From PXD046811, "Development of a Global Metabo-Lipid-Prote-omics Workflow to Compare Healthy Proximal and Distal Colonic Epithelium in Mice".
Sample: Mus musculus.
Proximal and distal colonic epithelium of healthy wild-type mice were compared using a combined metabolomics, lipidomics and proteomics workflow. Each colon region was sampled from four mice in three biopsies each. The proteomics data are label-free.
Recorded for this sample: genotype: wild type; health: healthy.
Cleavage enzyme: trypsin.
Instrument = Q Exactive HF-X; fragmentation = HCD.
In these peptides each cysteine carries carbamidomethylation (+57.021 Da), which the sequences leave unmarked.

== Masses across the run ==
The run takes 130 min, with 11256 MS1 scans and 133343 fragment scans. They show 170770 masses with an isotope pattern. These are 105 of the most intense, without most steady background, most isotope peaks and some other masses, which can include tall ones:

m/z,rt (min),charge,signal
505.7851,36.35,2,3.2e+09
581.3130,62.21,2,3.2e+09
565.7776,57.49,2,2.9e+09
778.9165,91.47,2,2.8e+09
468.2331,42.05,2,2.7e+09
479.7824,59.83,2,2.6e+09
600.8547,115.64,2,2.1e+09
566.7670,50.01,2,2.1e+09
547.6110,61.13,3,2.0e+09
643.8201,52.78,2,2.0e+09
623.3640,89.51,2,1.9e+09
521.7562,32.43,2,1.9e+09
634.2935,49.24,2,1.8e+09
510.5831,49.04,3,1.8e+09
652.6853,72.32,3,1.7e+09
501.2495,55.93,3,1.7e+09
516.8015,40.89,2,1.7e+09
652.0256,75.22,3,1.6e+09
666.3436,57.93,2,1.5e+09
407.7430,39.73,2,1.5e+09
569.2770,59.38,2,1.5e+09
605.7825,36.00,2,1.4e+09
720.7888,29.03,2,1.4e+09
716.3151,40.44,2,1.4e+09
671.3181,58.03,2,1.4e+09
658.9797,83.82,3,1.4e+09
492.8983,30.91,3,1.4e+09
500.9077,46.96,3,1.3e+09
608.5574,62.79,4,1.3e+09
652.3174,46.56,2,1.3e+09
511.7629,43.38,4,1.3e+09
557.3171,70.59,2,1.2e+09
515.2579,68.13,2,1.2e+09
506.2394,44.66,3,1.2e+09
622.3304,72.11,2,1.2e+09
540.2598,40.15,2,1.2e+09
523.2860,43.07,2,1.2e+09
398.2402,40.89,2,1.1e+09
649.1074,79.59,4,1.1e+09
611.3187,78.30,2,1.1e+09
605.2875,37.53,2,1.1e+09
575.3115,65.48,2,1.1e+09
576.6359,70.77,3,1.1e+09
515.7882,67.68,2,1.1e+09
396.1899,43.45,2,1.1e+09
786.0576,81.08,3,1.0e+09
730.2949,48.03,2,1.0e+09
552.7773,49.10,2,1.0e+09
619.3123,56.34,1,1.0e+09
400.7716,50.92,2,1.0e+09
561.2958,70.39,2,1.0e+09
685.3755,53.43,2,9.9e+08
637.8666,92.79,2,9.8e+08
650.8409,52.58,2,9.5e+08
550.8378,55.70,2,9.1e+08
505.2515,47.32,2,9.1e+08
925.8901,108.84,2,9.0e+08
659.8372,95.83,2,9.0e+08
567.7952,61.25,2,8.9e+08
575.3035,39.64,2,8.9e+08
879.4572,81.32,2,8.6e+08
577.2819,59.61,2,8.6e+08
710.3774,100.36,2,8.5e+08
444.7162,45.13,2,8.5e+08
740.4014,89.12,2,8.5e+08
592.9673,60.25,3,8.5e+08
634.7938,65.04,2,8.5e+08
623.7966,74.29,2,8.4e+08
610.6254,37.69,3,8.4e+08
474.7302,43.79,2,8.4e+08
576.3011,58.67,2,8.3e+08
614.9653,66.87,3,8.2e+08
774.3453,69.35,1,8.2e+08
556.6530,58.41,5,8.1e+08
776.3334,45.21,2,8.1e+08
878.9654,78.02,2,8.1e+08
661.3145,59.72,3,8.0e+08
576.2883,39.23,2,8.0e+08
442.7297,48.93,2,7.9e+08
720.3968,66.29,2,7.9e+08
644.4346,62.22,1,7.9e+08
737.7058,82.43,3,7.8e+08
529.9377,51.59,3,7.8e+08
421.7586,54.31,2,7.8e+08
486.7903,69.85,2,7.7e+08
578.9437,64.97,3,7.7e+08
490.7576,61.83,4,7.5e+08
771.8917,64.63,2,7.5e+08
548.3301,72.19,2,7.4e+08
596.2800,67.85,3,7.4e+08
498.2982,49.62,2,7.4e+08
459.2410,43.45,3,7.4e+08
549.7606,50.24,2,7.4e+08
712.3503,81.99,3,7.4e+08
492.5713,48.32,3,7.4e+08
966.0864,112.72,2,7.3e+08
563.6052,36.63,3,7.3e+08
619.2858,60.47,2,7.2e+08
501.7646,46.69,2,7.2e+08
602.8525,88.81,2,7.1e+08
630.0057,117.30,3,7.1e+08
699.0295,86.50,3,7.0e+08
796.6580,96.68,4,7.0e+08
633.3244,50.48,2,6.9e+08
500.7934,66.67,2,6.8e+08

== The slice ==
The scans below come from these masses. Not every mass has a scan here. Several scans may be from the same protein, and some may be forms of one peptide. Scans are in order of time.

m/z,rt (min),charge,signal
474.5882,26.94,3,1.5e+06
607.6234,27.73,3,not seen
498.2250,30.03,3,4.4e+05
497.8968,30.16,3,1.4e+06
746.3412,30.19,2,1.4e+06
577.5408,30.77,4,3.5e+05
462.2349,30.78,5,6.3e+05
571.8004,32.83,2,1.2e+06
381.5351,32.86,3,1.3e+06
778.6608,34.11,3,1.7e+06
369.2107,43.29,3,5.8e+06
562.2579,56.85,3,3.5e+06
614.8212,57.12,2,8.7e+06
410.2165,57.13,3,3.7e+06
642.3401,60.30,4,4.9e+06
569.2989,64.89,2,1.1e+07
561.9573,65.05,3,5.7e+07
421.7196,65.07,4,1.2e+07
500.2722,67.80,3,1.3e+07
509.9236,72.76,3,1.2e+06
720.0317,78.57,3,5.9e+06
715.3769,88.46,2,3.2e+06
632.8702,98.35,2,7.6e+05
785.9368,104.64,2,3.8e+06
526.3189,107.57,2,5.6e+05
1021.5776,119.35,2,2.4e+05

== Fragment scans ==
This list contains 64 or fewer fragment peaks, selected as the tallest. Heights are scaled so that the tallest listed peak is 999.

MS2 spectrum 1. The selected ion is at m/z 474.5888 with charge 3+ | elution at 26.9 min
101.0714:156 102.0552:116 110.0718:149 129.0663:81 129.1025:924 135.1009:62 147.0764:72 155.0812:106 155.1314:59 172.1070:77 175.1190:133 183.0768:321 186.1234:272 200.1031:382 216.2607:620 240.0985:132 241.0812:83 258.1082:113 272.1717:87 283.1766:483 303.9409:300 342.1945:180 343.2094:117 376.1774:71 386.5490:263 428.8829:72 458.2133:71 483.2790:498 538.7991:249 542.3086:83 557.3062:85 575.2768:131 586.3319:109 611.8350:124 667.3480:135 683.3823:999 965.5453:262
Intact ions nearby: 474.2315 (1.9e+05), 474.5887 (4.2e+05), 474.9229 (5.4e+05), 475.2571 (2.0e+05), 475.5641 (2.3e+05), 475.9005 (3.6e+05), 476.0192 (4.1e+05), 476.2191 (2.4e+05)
Proposed sequence: AQEQPGKPSVQPR - near certain
Annotation:
ion	m/z
y1	175.1190
y2	272.1717
y5	586.3319
y6	683.3823
y6 2+	342.1945
y9	965.5453
y9 2+	483.2790
y11 2+	611.8350
b2	200.1031
y10-NH3 2+	538.7991
y12-NH3 2+	667.3480
b2-NH3	183.0768
a2	172.1070
int(PG)	155.0812
int(GK)	186.1234
int(QE-H2O)	240.0985
int(QE)	258.1082
int(PGK)	283.1766
imm. Q	101.0714
imm. E	102.0552

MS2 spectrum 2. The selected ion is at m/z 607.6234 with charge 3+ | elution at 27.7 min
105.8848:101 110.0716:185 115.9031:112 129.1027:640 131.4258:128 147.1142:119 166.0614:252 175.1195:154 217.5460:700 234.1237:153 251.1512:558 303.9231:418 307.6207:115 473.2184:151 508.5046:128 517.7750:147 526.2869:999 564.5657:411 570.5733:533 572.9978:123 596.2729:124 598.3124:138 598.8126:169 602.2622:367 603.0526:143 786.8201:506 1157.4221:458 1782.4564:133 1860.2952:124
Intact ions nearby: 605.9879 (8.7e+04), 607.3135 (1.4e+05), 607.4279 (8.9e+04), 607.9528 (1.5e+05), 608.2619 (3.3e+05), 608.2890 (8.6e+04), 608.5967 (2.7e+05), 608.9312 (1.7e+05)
Proposed sequence: unidentified

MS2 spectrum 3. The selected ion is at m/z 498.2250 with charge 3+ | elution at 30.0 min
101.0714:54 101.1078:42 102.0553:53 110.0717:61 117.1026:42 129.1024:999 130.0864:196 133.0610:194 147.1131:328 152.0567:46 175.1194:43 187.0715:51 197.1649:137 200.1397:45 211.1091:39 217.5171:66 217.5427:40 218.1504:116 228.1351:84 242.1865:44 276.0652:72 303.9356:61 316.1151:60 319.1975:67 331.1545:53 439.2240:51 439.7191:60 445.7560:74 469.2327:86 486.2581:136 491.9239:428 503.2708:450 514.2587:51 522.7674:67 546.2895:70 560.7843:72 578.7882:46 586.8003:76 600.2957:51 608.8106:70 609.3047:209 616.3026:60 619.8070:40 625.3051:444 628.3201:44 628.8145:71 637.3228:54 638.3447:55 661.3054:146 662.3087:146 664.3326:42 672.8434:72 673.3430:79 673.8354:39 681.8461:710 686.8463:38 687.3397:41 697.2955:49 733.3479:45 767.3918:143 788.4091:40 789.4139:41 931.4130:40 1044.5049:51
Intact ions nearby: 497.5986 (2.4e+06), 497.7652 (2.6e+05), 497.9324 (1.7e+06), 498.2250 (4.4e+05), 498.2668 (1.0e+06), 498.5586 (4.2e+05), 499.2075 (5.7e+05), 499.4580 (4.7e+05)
Proposed sequence: DCGEELKN[Deamidated]GPSASK - very likely
Annotation:
ion	m/z
y1	147.1131
y6	546.2895
y8	789.4139
y12 2+	609.3047
b2	276.0652
y1-H2O	129.1024
y1-NH3	130.0864
y12-H2O 2+	600.2957
imm. K	101.1078
imm. E	102.0553

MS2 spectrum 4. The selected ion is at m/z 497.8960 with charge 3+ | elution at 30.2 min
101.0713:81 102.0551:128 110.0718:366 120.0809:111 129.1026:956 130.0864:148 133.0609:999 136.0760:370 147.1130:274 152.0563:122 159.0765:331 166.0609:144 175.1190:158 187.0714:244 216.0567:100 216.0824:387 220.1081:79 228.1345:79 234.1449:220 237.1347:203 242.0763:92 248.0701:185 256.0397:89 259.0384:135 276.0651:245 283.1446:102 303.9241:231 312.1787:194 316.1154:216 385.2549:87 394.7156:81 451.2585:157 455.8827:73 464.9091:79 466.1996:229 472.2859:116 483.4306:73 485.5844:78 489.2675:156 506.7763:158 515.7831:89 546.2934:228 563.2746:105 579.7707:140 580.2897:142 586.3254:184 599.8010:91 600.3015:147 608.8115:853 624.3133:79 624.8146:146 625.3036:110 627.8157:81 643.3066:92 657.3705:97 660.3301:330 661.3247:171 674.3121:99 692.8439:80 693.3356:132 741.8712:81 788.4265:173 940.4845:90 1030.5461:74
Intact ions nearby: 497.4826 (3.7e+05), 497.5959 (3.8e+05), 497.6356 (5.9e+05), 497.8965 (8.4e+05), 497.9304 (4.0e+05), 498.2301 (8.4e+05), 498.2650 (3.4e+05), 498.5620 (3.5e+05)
Against scan 3, the neutral mass is about 0.99 Da lighter. Shared peaks include scan 3's b2, y1 and y6. Shifted by that mass, divided by the ion's charge: scan 3's y8 to 788.4265, y12 2+ to 608.8115.
Proposed sequence: DCGEELKNGPSASK - near certain
Annotation:
ion	m/z
y1	147.1130
y2	234.1449
y5	489.2675
y6	546.2934
y7	660.3301
y8	788.4265
y8 2+	394.7156
y9 2+	451.2585
y10	1030.5461
y10 2+	515.7831
y12 2+	608.8115
b2	276.0651
y1-H2O	129.1026
y1-NH3	130.0864
y7-NH3	643.3066
y10-H2O 2+	506.7763
y12-H2O 2+	599.8010
y12-NH3 2+	600.3015
a2	248.0701
int(GEE)	316.1154
imm. E	102.0551

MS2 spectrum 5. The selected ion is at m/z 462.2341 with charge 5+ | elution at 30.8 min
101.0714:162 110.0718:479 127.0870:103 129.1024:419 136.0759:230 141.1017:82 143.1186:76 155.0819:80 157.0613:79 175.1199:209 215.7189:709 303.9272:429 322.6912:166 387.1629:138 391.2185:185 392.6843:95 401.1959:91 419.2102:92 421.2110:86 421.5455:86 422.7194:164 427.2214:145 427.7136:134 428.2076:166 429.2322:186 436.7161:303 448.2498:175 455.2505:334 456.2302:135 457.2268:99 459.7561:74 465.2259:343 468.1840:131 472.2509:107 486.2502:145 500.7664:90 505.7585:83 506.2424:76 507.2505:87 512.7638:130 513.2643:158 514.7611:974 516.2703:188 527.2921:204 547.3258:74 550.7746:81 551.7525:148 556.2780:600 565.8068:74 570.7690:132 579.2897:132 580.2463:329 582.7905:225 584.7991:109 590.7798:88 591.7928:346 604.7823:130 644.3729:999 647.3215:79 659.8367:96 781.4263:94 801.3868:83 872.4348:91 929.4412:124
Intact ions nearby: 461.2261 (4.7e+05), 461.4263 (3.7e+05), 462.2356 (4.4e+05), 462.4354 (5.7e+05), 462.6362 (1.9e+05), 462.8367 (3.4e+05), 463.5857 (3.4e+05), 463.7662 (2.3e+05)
Proposed sequence: KRDSEQGAVGPASDGAHPVTTAR - near certain
Annotation:
ion	m/z
y1	175.1199
y4	448.2498
y5	547.3258
y6	644.3729
y6 2+	322.6912
y7	781.4263
y7 2+	391.2185
y9 2+	455.2505
y10 2+	512.7638
y11 2+	556.2780
y12 2+	591.7928
y13 3+	427.2214
b7	801.3868
b7 2+	401.1959
b8	872.4348
b8 2+	436.7161
b9 2+	486.2502
b10 2+	514.7611
y12-H2O 2+	582.7905
y14-H2O 2+	659.8367
b7-NH3 2+	392.6843
b8-H2O 2+	427.7136
b8-NH3 2+	428.2076
b10-H2O 2+	505.7585
b10-NH3 2+	506.2424
int(GP-CO)	127.0870
int(GP)	155.0819
imm. Q	101.0714
imm. H	110.0718
y10 2+ isotope	513.2643

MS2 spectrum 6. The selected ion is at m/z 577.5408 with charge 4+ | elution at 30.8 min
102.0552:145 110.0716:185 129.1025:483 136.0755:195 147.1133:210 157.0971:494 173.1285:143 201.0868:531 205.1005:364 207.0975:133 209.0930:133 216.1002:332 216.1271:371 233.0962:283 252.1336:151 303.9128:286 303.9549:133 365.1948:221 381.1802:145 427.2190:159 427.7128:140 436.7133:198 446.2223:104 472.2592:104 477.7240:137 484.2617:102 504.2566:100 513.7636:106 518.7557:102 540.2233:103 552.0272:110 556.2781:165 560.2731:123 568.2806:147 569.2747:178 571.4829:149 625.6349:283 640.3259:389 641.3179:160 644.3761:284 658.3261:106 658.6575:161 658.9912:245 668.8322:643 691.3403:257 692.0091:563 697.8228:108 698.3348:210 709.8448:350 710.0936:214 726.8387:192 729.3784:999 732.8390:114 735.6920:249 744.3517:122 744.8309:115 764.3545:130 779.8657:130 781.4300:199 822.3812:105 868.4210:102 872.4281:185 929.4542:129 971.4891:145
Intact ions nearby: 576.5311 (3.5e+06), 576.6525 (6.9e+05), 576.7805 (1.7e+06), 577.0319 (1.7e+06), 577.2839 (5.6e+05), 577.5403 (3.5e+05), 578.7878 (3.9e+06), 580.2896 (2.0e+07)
The same neutral mass as scan 5, in a different charge state and at about the same time. Shared peaks include scan 5's b8, b8 2+, y6, y7, y11 2+ and y13 3+.
Proposed sequence: KRDSEQGAVGPASDGAHPVTTAR - very likely
Annotation:
ion	m/z
y6	644.3761
y7	781.4300
y11 2+	556.2781
y13 2+	640.3259
y13 3+	427.2190
y14 2+	668.8322
y14 3+	446.2223
b6	744.3517
b8	872.4281
b8 2+	436.7133
b9	971.4891
y10-NH3 2+	504.2566
y15-NH3 2+	709.8448
b8-H2O 2+	427.7128
imm. E	102.0552
imm. H	110.0716

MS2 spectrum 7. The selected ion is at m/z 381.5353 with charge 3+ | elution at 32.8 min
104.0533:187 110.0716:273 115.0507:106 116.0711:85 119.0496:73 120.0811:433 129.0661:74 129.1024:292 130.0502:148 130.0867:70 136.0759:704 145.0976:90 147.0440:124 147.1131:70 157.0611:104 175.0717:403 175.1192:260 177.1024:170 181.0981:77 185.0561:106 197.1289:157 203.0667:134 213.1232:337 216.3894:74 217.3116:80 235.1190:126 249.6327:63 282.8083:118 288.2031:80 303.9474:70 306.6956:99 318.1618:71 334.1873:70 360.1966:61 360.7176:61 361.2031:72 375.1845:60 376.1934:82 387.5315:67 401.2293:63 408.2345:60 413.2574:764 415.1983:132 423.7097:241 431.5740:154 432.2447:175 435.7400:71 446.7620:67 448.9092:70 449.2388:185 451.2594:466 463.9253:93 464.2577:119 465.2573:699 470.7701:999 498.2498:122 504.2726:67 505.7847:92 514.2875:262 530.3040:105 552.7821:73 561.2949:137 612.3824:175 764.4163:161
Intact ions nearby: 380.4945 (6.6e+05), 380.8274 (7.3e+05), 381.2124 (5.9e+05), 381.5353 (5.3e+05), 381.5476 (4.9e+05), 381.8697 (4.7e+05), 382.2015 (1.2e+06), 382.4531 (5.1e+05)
Proposed sequence: DSDGRPQVIR - near certain
Annotation:
ion	m/z
y1	175.1192
y2	288.2031
y5	612.3824
y5 2+	306.6956
y7 2+	413.2574
y8 2+	470.7701
y9 2+	514.2875
b2	203.0667
b2-H2O	185.0561
a2	175.0717

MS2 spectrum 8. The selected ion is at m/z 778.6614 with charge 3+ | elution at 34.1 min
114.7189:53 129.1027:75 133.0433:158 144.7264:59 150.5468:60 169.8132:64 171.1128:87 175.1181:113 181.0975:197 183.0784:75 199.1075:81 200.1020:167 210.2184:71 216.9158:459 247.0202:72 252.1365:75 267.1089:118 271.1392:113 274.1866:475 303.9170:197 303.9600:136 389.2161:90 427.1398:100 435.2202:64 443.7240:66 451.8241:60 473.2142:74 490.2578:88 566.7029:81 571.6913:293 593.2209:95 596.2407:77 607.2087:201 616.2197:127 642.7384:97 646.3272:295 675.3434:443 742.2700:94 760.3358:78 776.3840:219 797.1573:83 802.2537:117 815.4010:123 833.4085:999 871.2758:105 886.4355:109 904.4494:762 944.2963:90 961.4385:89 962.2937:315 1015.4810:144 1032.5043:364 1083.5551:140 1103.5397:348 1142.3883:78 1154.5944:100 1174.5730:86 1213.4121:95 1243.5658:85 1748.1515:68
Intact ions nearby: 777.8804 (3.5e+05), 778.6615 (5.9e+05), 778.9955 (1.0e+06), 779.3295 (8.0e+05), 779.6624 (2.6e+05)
Proposed sequence: EHCTGGCCPTAAQAGTGQTDVR - near certain
Annotation:
ion	m/z
y1	175.1181
y2	274.1866
y3	389.2161
y4	490.2578
y6	675.3434
y7	776.3840
y8	833.4085
y9	904.4494
y10	1032.5043
y11	1103.5397
y12	1174.5730
b2	267.1089
b3	427.1398
b7	802.2537
b8	962.2937
b11 2+	616.2197
y8-H2O	815.4010
y9-H2O	886.4355
y9-H2O 2+	443.7240
y10-NH3	1015.4810
b8-H2O	944.2963
b10-H2O	1142.3883
b10-H2O 2+	571.6913
b11-H2O	1213.4121
b11-H2O 2+	607.2087
b12-H2O 2+	642.7384
b14-H2O 2+	742.2700
int(PT-CO)	171.1128
int(PT-H2O)	181.0975
int(PT)	199.1075
int(AQ)	200.1020
int(AAQ)	271.1392
imm. C(cam)	133.0433

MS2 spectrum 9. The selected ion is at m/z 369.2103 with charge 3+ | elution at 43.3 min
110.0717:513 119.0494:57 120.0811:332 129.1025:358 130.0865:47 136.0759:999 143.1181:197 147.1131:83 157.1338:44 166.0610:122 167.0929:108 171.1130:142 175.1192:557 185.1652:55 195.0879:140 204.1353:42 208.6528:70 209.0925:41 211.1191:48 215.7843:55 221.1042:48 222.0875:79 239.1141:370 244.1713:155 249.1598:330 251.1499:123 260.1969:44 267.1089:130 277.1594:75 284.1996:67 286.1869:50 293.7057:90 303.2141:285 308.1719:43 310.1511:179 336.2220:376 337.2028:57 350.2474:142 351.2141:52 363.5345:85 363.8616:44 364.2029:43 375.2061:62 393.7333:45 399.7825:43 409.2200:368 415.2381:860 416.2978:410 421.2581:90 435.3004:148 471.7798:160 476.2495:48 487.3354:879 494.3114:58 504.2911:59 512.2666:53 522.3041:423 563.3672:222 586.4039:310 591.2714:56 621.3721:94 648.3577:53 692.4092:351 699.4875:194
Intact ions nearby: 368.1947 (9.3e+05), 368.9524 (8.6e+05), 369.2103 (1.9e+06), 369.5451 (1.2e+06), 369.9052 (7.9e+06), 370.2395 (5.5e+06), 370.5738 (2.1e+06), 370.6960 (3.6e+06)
Proposed sequence: YIHEFLKR - near certain
Annotation:
ion	m/z
y1	175.1192
y2	303.2141
y3	416.2978
y3 2+	208.6528
y4	563.3672
y5	692.4092
y6 2+	415.2381
y6 3+	277.1594
y7 2+	471.7798
y2-NH3	286.1869
a2	249.1598
p-NH3 3+	363.5345
int(IH)	251.1499
int(HE)	267.1089
imm. H	110.0717
imm. F	120.0811
imm. Y	136.0759
Likely interfering peptide: THAVLVALKR [z=3] - b2 239.1141, b3 310.1511, b4 409.2200, y4 487.3354, b5 522.3041, y5 586.4039, b6 621.3721, y6 699.4875

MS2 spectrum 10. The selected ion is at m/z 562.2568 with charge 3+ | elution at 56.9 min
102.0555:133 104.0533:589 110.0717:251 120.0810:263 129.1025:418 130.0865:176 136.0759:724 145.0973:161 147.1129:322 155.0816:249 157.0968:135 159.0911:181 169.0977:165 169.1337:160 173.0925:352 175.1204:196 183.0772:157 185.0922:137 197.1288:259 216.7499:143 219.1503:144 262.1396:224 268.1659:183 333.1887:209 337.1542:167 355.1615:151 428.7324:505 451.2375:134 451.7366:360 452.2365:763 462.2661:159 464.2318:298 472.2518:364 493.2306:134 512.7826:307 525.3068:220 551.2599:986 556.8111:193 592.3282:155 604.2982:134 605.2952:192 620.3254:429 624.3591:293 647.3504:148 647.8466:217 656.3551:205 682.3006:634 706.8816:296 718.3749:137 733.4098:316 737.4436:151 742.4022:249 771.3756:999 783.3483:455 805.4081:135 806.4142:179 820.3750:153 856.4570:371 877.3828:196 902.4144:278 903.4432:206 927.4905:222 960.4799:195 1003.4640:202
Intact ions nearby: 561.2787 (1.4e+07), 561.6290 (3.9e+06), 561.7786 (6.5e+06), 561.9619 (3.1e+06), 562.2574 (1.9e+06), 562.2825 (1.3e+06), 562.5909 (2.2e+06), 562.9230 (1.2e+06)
Proposed sequence: RAGLGSGGDMTMSMTGR - near certain
Annotation:
ion	m/z
y1	175.1204
y3	333.1887
y4	464.2318
y5	551.2599
y6	682.3006
y7	783.3483
b8	656.3551
b9	771.3756
b10	902.4144
b11	1003.4640
b11-H2O 2+	493.2306
imm. M	104.0533
Likely interfering peptide: VPAPFSPPPSK [z=2] - y1 147.1129, b2 197.1288, b3 268.1659, y5 525.3068, y8 856.4570, y9 927.4905

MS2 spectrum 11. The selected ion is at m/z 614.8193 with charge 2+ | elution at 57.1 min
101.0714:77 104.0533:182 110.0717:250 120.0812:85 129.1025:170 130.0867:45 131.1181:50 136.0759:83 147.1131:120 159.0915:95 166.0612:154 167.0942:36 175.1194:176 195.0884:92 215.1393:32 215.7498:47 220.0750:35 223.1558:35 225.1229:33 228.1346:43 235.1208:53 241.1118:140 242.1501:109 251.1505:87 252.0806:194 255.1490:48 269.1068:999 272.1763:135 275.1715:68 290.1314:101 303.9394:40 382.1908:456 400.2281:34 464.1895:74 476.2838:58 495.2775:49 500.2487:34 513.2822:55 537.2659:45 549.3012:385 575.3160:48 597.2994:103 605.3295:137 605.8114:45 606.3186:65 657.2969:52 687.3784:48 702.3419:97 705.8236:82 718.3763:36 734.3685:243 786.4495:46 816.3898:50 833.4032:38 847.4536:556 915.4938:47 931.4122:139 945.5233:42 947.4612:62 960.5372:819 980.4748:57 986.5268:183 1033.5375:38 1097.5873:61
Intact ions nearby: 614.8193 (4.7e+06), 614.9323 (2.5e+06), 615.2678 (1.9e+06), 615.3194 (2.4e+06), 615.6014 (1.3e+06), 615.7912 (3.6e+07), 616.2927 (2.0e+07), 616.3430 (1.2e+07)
Proposed sequence: MHLLEETTVR - near certain
Annotation:
ion	m/z
y1	175.1194
y4	476.2838
y5	605.3295
y6	734.3685
y7	847.4536
y8	960.5372
y9	1097.5873
y9 2+	549.3012
b2	269.1068
b3	382.1908
b4	495.2775
a2	241.1118
p-H2O 2+	605.8114
int(HL-CO)	223.1558
int(HL)	251.1505
imm. M	104.0533
imm. H	110.0717
p-H2O 2+ isotope	606.3186

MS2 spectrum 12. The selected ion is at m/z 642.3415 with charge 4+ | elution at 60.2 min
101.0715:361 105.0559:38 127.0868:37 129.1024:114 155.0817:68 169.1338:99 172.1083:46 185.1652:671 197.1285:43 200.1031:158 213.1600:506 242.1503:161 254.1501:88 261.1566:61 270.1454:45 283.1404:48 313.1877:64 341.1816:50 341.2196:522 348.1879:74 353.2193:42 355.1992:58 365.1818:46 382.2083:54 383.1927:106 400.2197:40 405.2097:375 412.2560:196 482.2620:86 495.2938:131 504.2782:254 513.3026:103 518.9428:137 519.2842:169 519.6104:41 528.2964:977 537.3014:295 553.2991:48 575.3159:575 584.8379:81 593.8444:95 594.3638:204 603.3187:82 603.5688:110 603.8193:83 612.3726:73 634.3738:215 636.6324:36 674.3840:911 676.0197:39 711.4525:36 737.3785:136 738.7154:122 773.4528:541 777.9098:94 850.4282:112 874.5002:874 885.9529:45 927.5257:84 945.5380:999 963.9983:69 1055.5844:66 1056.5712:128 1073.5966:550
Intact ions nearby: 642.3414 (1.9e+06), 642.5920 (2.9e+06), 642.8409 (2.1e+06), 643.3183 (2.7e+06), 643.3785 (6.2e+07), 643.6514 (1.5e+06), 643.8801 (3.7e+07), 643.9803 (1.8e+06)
Proposed sequence: VGPVSTVGVTDPKEEPTDASSLKPR - very likely
Annotation:
ion	m/z
y14 2+	777.9098
y14 3+	518.9428
y16 2+	885.9529
y18 2+	963.9983
y19 3+	676.0197
y21 3+	738.7154
y23 4+	603.3187
b3	254.1501
b4	353.2193
a2	129.1024
y23 4+ isotope	603.5688
y23 4+ 2nd isotope	603.8193

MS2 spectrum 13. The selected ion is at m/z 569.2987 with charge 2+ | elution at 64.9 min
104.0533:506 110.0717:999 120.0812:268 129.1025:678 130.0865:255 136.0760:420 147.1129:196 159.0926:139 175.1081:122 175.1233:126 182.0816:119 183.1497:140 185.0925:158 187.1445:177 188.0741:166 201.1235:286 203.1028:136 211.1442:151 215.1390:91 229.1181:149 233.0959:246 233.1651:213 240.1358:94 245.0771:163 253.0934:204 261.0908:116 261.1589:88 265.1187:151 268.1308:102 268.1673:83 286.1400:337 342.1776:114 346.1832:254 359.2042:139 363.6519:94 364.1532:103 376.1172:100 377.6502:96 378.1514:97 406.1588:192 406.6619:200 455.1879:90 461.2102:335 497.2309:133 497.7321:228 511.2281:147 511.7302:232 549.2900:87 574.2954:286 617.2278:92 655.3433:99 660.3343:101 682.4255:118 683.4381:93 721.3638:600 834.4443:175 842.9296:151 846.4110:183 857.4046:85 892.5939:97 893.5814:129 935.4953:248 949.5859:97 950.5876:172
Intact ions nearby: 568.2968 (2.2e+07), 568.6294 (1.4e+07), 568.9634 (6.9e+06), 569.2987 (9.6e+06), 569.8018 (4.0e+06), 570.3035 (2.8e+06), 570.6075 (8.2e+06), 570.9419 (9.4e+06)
Proposed sequence: TTTIFLN[Deamidated]GNR - near certain
Annotation:
ion	m/z
y3	346.1832
y4	461.2102
y5	574.2954
y6	721.3638
y7	834.4443
y8	935.4953
b2	203.1028
b2-H2O	185.0925
b3-H2O	286.1400
a2	175.1081
imm. F	120.0812

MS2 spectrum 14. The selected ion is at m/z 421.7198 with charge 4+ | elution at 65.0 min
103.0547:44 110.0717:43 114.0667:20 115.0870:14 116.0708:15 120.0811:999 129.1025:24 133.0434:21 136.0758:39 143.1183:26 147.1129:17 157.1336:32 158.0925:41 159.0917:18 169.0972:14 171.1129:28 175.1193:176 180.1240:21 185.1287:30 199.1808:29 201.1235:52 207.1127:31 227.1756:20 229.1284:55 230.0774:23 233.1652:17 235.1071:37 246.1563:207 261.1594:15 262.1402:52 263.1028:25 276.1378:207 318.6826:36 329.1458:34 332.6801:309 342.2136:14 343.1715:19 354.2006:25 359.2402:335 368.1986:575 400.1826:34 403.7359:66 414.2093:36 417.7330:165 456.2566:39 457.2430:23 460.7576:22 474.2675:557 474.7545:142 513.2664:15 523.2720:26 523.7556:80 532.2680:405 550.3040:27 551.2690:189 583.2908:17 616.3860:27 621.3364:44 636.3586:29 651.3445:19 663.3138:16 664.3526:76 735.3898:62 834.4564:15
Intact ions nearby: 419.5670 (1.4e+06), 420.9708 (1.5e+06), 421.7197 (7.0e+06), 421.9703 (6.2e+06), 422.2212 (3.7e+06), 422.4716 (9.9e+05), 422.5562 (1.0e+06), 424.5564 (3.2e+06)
Proposed sequence: RGEAHLAVNDFDLAR - near certain
Annotation:
ion	m/z
y1	175.1193
y2	246.1563
y3	359.2402
y3 2+	180.1240
y4	474.2675
y5	621.3364
b3	343.1715
b4	414.2093
b5	551.2690
b5 2+	276.1378
b6	664.3526
b6 2+	332.6801
b7	735.3898
b7 2+	368.1986
b8	834.4564
b8 2+	417.7330
b9 2+	474.7545
b10 2+	532.2680
b12 2+	663.3138
y1-NH3	158.0925
y2-NH3	229.1284
y3-NH3	342.2136
y4-H2O	456.2566
y4-NH3	457.2430
b10-NH3 2+	523.7556
a5	523.2720
a6	636.3586
int(AV-CO)	143.1183
int(LA-CO)	157.1336
int(AV)	171.1129
int(LA)	185.1287
int(ND)	230.0774
int(DF-CO)	235.1071
int(DF)	263.1028
int(VND)	329.1458
int(AVND)	400.1826
imm. H	110.0717
imm. F	120.0811

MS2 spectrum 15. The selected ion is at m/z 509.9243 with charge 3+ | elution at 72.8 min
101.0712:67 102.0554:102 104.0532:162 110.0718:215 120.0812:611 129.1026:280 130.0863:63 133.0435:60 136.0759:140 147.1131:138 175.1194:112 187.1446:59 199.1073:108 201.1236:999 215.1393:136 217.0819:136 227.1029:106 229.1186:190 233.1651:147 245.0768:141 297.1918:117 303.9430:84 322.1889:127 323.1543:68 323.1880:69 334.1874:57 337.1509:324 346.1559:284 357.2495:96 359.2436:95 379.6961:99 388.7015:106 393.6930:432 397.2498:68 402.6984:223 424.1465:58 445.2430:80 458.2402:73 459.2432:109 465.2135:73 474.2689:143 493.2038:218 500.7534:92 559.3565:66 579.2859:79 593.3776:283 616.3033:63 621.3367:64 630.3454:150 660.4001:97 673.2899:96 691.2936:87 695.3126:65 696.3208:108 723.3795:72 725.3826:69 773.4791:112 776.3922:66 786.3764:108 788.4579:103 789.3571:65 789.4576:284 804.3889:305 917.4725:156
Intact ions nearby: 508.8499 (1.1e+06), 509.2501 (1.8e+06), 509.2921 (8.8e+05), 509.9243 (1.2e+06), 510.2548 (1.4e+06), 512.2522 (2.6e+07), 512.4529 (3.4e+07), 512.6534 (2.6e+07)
Against scan 14, this peptide measures about 156.10 Da lighter. The peaks in common include scan 14's y1, y3, y4 and y5. Shifted by that mass: that scan's b7 to 579.2859 (b6 here).
Proposed sequence: GEAHLAVNDFDLAR - very likely
Annotation:
ion	m/z
y1	175.1194
y3	359.2436
y4	474.2689
y5	621.3367
b6	579.2859
imm. E	102.0554
imm. H	110.0718
imm. F	120.0812

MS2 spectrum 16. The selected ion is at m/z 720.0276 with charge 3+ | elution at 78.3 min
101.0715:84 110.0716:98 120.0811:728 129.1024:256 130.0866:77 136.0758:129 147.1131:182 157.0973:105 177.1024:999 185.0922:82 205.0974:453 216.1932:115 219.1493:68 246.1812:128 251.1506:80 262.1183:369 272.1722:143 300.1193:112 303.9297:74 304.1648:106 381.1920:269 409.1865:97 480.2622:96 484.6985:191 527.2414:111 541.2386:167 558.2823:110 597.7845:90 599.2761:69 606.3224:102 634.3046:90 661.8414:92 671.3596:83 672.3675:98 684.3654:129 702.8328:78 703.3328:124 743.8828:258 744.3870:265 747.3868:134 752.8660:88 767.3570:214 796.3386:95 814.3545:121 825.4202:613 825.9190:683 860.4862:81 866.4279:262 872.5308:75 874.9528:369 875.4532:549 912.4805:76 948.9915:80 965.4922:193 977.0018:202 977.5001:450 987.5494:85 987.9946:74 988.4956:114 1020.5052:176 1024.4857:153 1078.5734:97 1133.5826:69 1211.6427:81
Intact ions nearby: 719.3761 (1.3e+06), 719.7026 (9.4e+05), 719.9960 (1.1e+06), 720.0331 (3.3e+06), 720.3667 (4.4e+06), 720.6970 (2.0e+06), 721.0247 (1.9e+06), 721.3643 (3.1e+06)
Proposed sequence: GFGFVYFQSHDAADKAAVVK selected as M+1 - likely; alternatively GFGFVYFQ[Deamidated]SHDAADKAAVVK - long shot
Either deamidation, or the instrument picked a heavier isotope.
Annotation for the leading candidate:
ion	m/z
y1	147.1131
y2	246.1812
y9	872.5308
y10	987.5494
y12	1211.6427
y12 2+	606.3224
y14 2+	743.8828
y15 2+	825.4202
y16 2+	874.9528
y18 2+	977.0018
b2	205.0974
b3	262.1183
b4	409.1865
y1-H2O	129.1024
y1-NH3	130.0866
y13-NH3 2+	661.8414
y16-NH3 2+	866.4279
a2	177.1024
a4	381.1920
int(GFV)	304.1648
imm. Q	101.0715
imm. H	110.0716
imm. F	120.0811
imm. Y	136.0758
y14 2+ isotope	744.3870
y15 2+ isotope	825.9190
y16 2+ isotope	875.4532
y18 2+ isotope	977.5001

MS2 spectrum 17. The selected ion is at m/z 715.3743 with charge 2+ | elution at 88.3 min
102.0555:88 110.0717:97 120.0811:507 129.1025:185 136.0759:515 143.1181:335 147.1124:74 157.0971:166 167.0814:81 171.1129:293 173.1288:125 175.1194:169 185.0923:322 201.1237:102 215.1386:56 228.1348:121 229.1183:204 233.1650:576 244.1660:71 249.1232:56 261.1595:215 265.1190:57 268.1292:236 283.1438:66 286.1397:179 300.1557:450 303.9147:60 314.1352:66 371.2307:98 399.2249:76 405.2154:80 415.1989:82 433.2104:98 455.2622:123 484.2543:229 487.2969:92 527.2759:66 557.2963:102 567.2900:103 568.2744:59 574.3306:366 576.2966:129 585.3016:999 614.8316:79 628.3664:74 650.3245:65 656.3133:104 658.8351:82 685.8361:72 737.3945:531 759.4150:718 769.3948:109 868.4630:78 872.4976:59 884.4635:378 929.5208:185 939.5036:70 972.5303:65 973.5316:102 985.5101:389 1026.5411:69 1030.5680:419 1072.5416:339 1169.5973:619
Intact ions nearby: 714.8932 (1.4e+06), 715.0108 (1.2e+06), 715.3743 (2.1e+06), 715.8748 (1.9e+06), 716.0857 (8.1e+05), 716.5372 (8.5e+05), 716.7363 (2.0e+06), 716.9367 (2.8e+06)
Proposed sequence: LFPSTFYSAQLR - very likely
Annotation:
ion	m/z
y1	175.1194
y4	487.2969
y5	574.3306
y6	737.3945
y7	884.4635
y8	985.5101
y9	1072.5416
y10	1169.5973
y10 2+	585.3016
y11 2+	658.8351
b2	261.1595
y8-H2O 2+	484.2543
y10-H2O 2+	576.2966
y11-NH3 2+	650.3245
a2	233.1650
int(PS-CO)	157.0971
int(PS-H2O)	167.0814
int(PS)	185.0923
int(TF)	249.1232
int(PST-H2O)	268.1292
int(PST)	286.1397
int(FPST)	433.2104
imm. F	120.0811
imm. Y	136.0759

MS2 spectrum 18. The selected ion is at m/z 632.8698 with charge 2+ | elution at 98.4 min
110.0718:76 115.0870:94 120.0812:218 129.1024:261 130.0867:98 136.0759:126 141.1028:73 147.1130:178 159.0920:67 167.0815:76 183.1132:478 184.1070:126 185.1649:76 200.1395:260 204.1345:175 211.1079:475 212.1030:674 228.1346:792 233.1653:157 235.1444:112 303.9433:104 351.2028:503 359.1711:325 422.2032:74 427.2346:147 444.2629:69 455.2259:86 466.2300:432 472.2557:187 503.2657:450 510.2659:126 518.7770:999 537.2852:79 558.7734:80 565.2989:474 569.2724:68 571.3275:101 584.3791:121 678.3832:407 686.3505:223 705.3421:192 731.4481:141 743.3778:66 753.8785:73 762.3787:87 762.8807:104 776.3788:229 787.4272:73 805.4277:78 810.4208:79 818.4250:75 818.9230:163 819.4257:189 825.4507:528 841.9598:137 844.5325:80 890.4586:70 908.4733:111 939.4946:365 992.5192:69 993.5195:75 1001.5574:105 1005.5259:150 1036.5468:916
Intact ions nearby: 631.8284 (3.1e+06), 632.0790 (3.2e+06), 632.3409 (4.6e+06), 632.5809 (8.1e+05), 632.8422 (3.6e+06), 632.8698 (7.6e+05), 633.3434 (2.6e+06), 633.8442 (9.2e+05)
Proposed sequence: none found
Part of the spectrum fits: LNPNFLVDFGK [z=2] - y1 147.1130, y2 204.1345, b2 228.1346, y3 351.2028, y4 466.2300, y5 565.2989, y6 678.3832, y7 825.4507, y8 939.4946, y9 1036.5468

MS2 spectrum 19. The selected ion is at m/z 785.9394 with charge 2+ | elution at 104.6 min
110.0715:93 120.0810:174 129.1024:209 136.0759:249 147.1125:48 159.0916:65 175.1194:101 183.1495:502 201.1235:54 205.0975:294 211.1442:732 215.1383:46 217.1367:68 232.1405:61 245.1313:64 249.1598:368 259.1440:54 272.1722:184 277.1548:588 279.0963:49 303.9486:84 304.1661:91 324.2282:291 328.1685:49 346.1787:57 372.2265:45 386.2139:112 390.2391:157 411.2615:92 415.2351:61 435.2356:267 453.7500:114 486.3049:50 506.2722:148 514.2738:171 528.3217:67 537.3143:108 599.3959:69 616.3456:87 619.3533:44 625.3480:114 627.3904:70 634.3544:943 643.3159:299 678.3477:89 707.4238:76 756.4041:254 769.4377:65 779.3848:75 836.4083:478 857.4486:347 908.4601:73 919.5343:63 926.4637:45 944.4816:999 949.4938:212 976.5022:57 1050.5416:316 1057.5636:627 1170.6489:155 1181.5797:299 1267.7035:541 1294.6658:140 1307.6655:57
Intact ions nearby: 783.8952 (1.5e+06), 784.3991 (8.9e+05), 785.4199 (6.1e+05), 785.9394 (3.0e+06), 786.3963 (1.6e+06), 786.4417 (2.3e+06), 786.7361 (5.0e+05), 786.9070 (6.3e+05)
Proposed sequence: FGVPLLSTLEQNPR - very likely
Annotation:
ion	m/z
y1	175.1194
y2	272.1722
y3	386.2139
y4	514.2738
y5	643.3159
y6	756.4041
y7	857.4486
y8	944.4816
y9	1057.5636
y10	1170.6489
y11	1267.7035
y11 2+	634.3544
b2	205.0975
b3	304.1661
b6	627.3904
y8-H2O	926.4637
y11-H2O 2+	625.3480
a6	599.3959
int(PL-CO)	183.1495
int(LS)	201.1235
int(PL)	211.1442
int(TL)	215.1383
int(PLL)	324.2282
int(PLLS)	411.2615
imm. F	120.0810

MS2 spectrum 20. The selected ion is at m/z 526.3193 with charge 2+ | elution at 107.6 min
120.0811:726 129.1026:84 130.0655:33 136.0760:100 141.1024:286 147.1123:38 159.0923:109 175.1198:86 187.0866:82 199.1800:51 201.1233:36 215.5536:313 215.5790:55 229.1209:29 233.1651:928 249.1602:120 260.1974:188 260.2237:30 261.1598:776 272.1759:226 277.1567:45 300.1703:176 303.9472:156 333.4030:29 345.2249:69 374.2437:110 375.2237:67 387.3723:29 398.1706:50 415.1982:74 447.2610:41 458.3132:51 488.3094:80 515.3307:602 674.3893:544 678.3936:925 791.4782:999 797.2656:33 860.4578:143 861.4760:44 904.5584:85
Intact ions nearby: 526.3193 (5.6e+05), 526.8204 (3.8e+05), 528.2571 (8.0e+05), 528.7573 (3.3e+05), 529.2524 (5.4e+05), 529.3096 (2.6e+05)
Proposed sequence: FLLYGLLGR - near certain
Annotation:
ion	m/z
y1	175.1198
y3	345.2249
y4	458.3132
y5	515.3307
y6	678.3936
y7	791.4782
y8	904.5584
b2	261.1598
b3	374.2437
a2	233.1651
int(LY-CO)	249.1602
int(LY)	277.1567
int(LLYG)	447.2610
imm. F	120.0811
imm. Y	136.0760

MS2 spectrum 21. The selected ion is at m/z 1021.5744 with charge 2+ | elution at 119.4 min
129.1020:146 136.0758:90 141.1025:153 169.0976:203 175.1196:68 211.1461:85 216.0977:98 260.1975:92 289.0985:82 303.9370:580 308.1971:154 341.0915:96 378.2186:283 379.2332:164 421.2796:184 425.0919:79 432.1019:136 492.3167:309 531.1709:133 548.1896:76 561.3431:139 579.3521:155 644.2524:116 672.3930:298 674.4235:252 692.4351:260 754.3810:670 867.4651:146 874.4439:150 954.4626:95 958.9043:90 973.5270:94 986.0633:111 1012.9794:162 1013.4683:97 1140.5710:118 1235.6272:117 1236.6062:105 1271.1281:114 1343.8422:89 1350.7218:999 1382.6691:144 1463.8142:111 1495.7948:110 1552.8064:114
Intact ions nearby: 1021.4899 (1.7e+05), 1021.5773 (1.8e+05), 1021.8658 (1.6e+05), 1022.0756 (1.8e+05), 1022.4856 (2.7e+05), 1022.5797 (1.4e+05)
Proposed sequence: APPLLSLPLCILPPGSGSPR - near certain
Annotation:
ion	m/z
y1	175.1196
y8	754.3810
y9	867.4651
y11	1140.5710
y13	1350.7218
y14	1463.8142
y19 2+	986.0633
b2	169.0976
b4	379.2332
b5	492.3167
b6	579.3521
b7	692.4351
b6-H2O	561.3431
b7-H2O	674.4235
a2	141.1025
int(PL)	211.1461
int(PPL)	308.1971
int(PPLL)	421.2796

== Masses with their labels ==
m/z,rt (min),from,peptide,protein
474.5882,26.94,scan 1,AQEQPGKPSVQPR,Tnxb
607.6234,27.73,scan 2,unknown,-
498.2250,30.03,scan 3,DCGEELKN[Deamidated]GPSASK,Tnxb
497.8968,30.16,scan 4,DCGEELKNGPSASK,Tnxb
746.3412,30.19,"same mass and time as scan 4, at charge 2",DCGEELKNGPSASK,Tnxb
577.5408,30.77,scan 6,KRDSEQGAVGPASDGAHPVTTAR,Tnxb
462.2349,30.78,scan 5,KRDSEQGAVGPASDGAHPVTTAR,Tnxb
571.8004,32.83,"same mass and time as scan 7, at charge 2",DSDGRPQVIR,Tnxb
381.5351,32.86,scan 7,DSDGRPQVIR,Tnxb
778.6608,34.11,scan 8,EHCTGGCCPTAAQAGTGQTDVR,Tnxb
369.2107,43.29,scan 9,YIHEFLKR,Tnxb
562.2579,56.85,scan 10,RAGLGSGGDMTMSMTGR,Ccdc9
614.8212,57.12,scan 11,MHLLEETTVR,Tnxb
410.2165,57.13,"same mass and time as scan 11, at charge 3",MHLLEETTVR,Tnxb
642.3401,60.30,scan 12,VGPVSTVGVTDPKEEPTDASSLKPR,Tnxb
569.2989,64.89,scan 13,TTTIFLN[Deamidated]GNR,Tnxb
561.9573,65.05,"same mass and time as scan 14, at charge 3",RGEAHLAVNDFDLAR,Fkbp4
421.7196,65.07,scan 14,RGEAHLAVNDFDLAR,Fkbp4
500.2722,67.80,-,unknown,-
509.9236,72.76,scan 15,GEAHLAVNDFDLAR,Fkbp4
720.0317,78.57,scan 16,GFGFVYFQSHDAADKAAVVK selected as M+1 (uncertain),Hnrnpa0
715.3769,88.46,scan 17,LFPSTFYSAQLR,Tnxb
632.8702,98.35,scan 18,unknown,-
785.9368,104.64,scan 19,FGVPLLSTLEQNPR,Tnxb
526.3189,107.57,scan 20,FLLYGLLGR,Tnxb
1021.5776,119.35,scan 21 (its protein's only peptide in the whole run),APPLLSLPLCILPPGSGSPR,Paxx (rests on one peptide)

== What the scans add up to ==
- Scans 1, 3, 4, 5, 6, 7, 8, 9, 11, 12, 13, 17, 19 and 20: 12 peptides of Tenascin XB (Tnxb, A0A5F8MPH8). These scans cover residues 108-129, 744-753, 1007-1014, 1040-1062, 1281-1293, 2062-2070, 2494-2518, 2666-2675, 3801-3814, 4103-4114 and 4141-4164 of its 4356 residues.
- Scans 14 and 15: 2 peptides of Peptidyl-prolyl cis-trans isomerase FKBP4 (Fkbp4, P30416). These scans cover residues 359-373 of its 458 residues.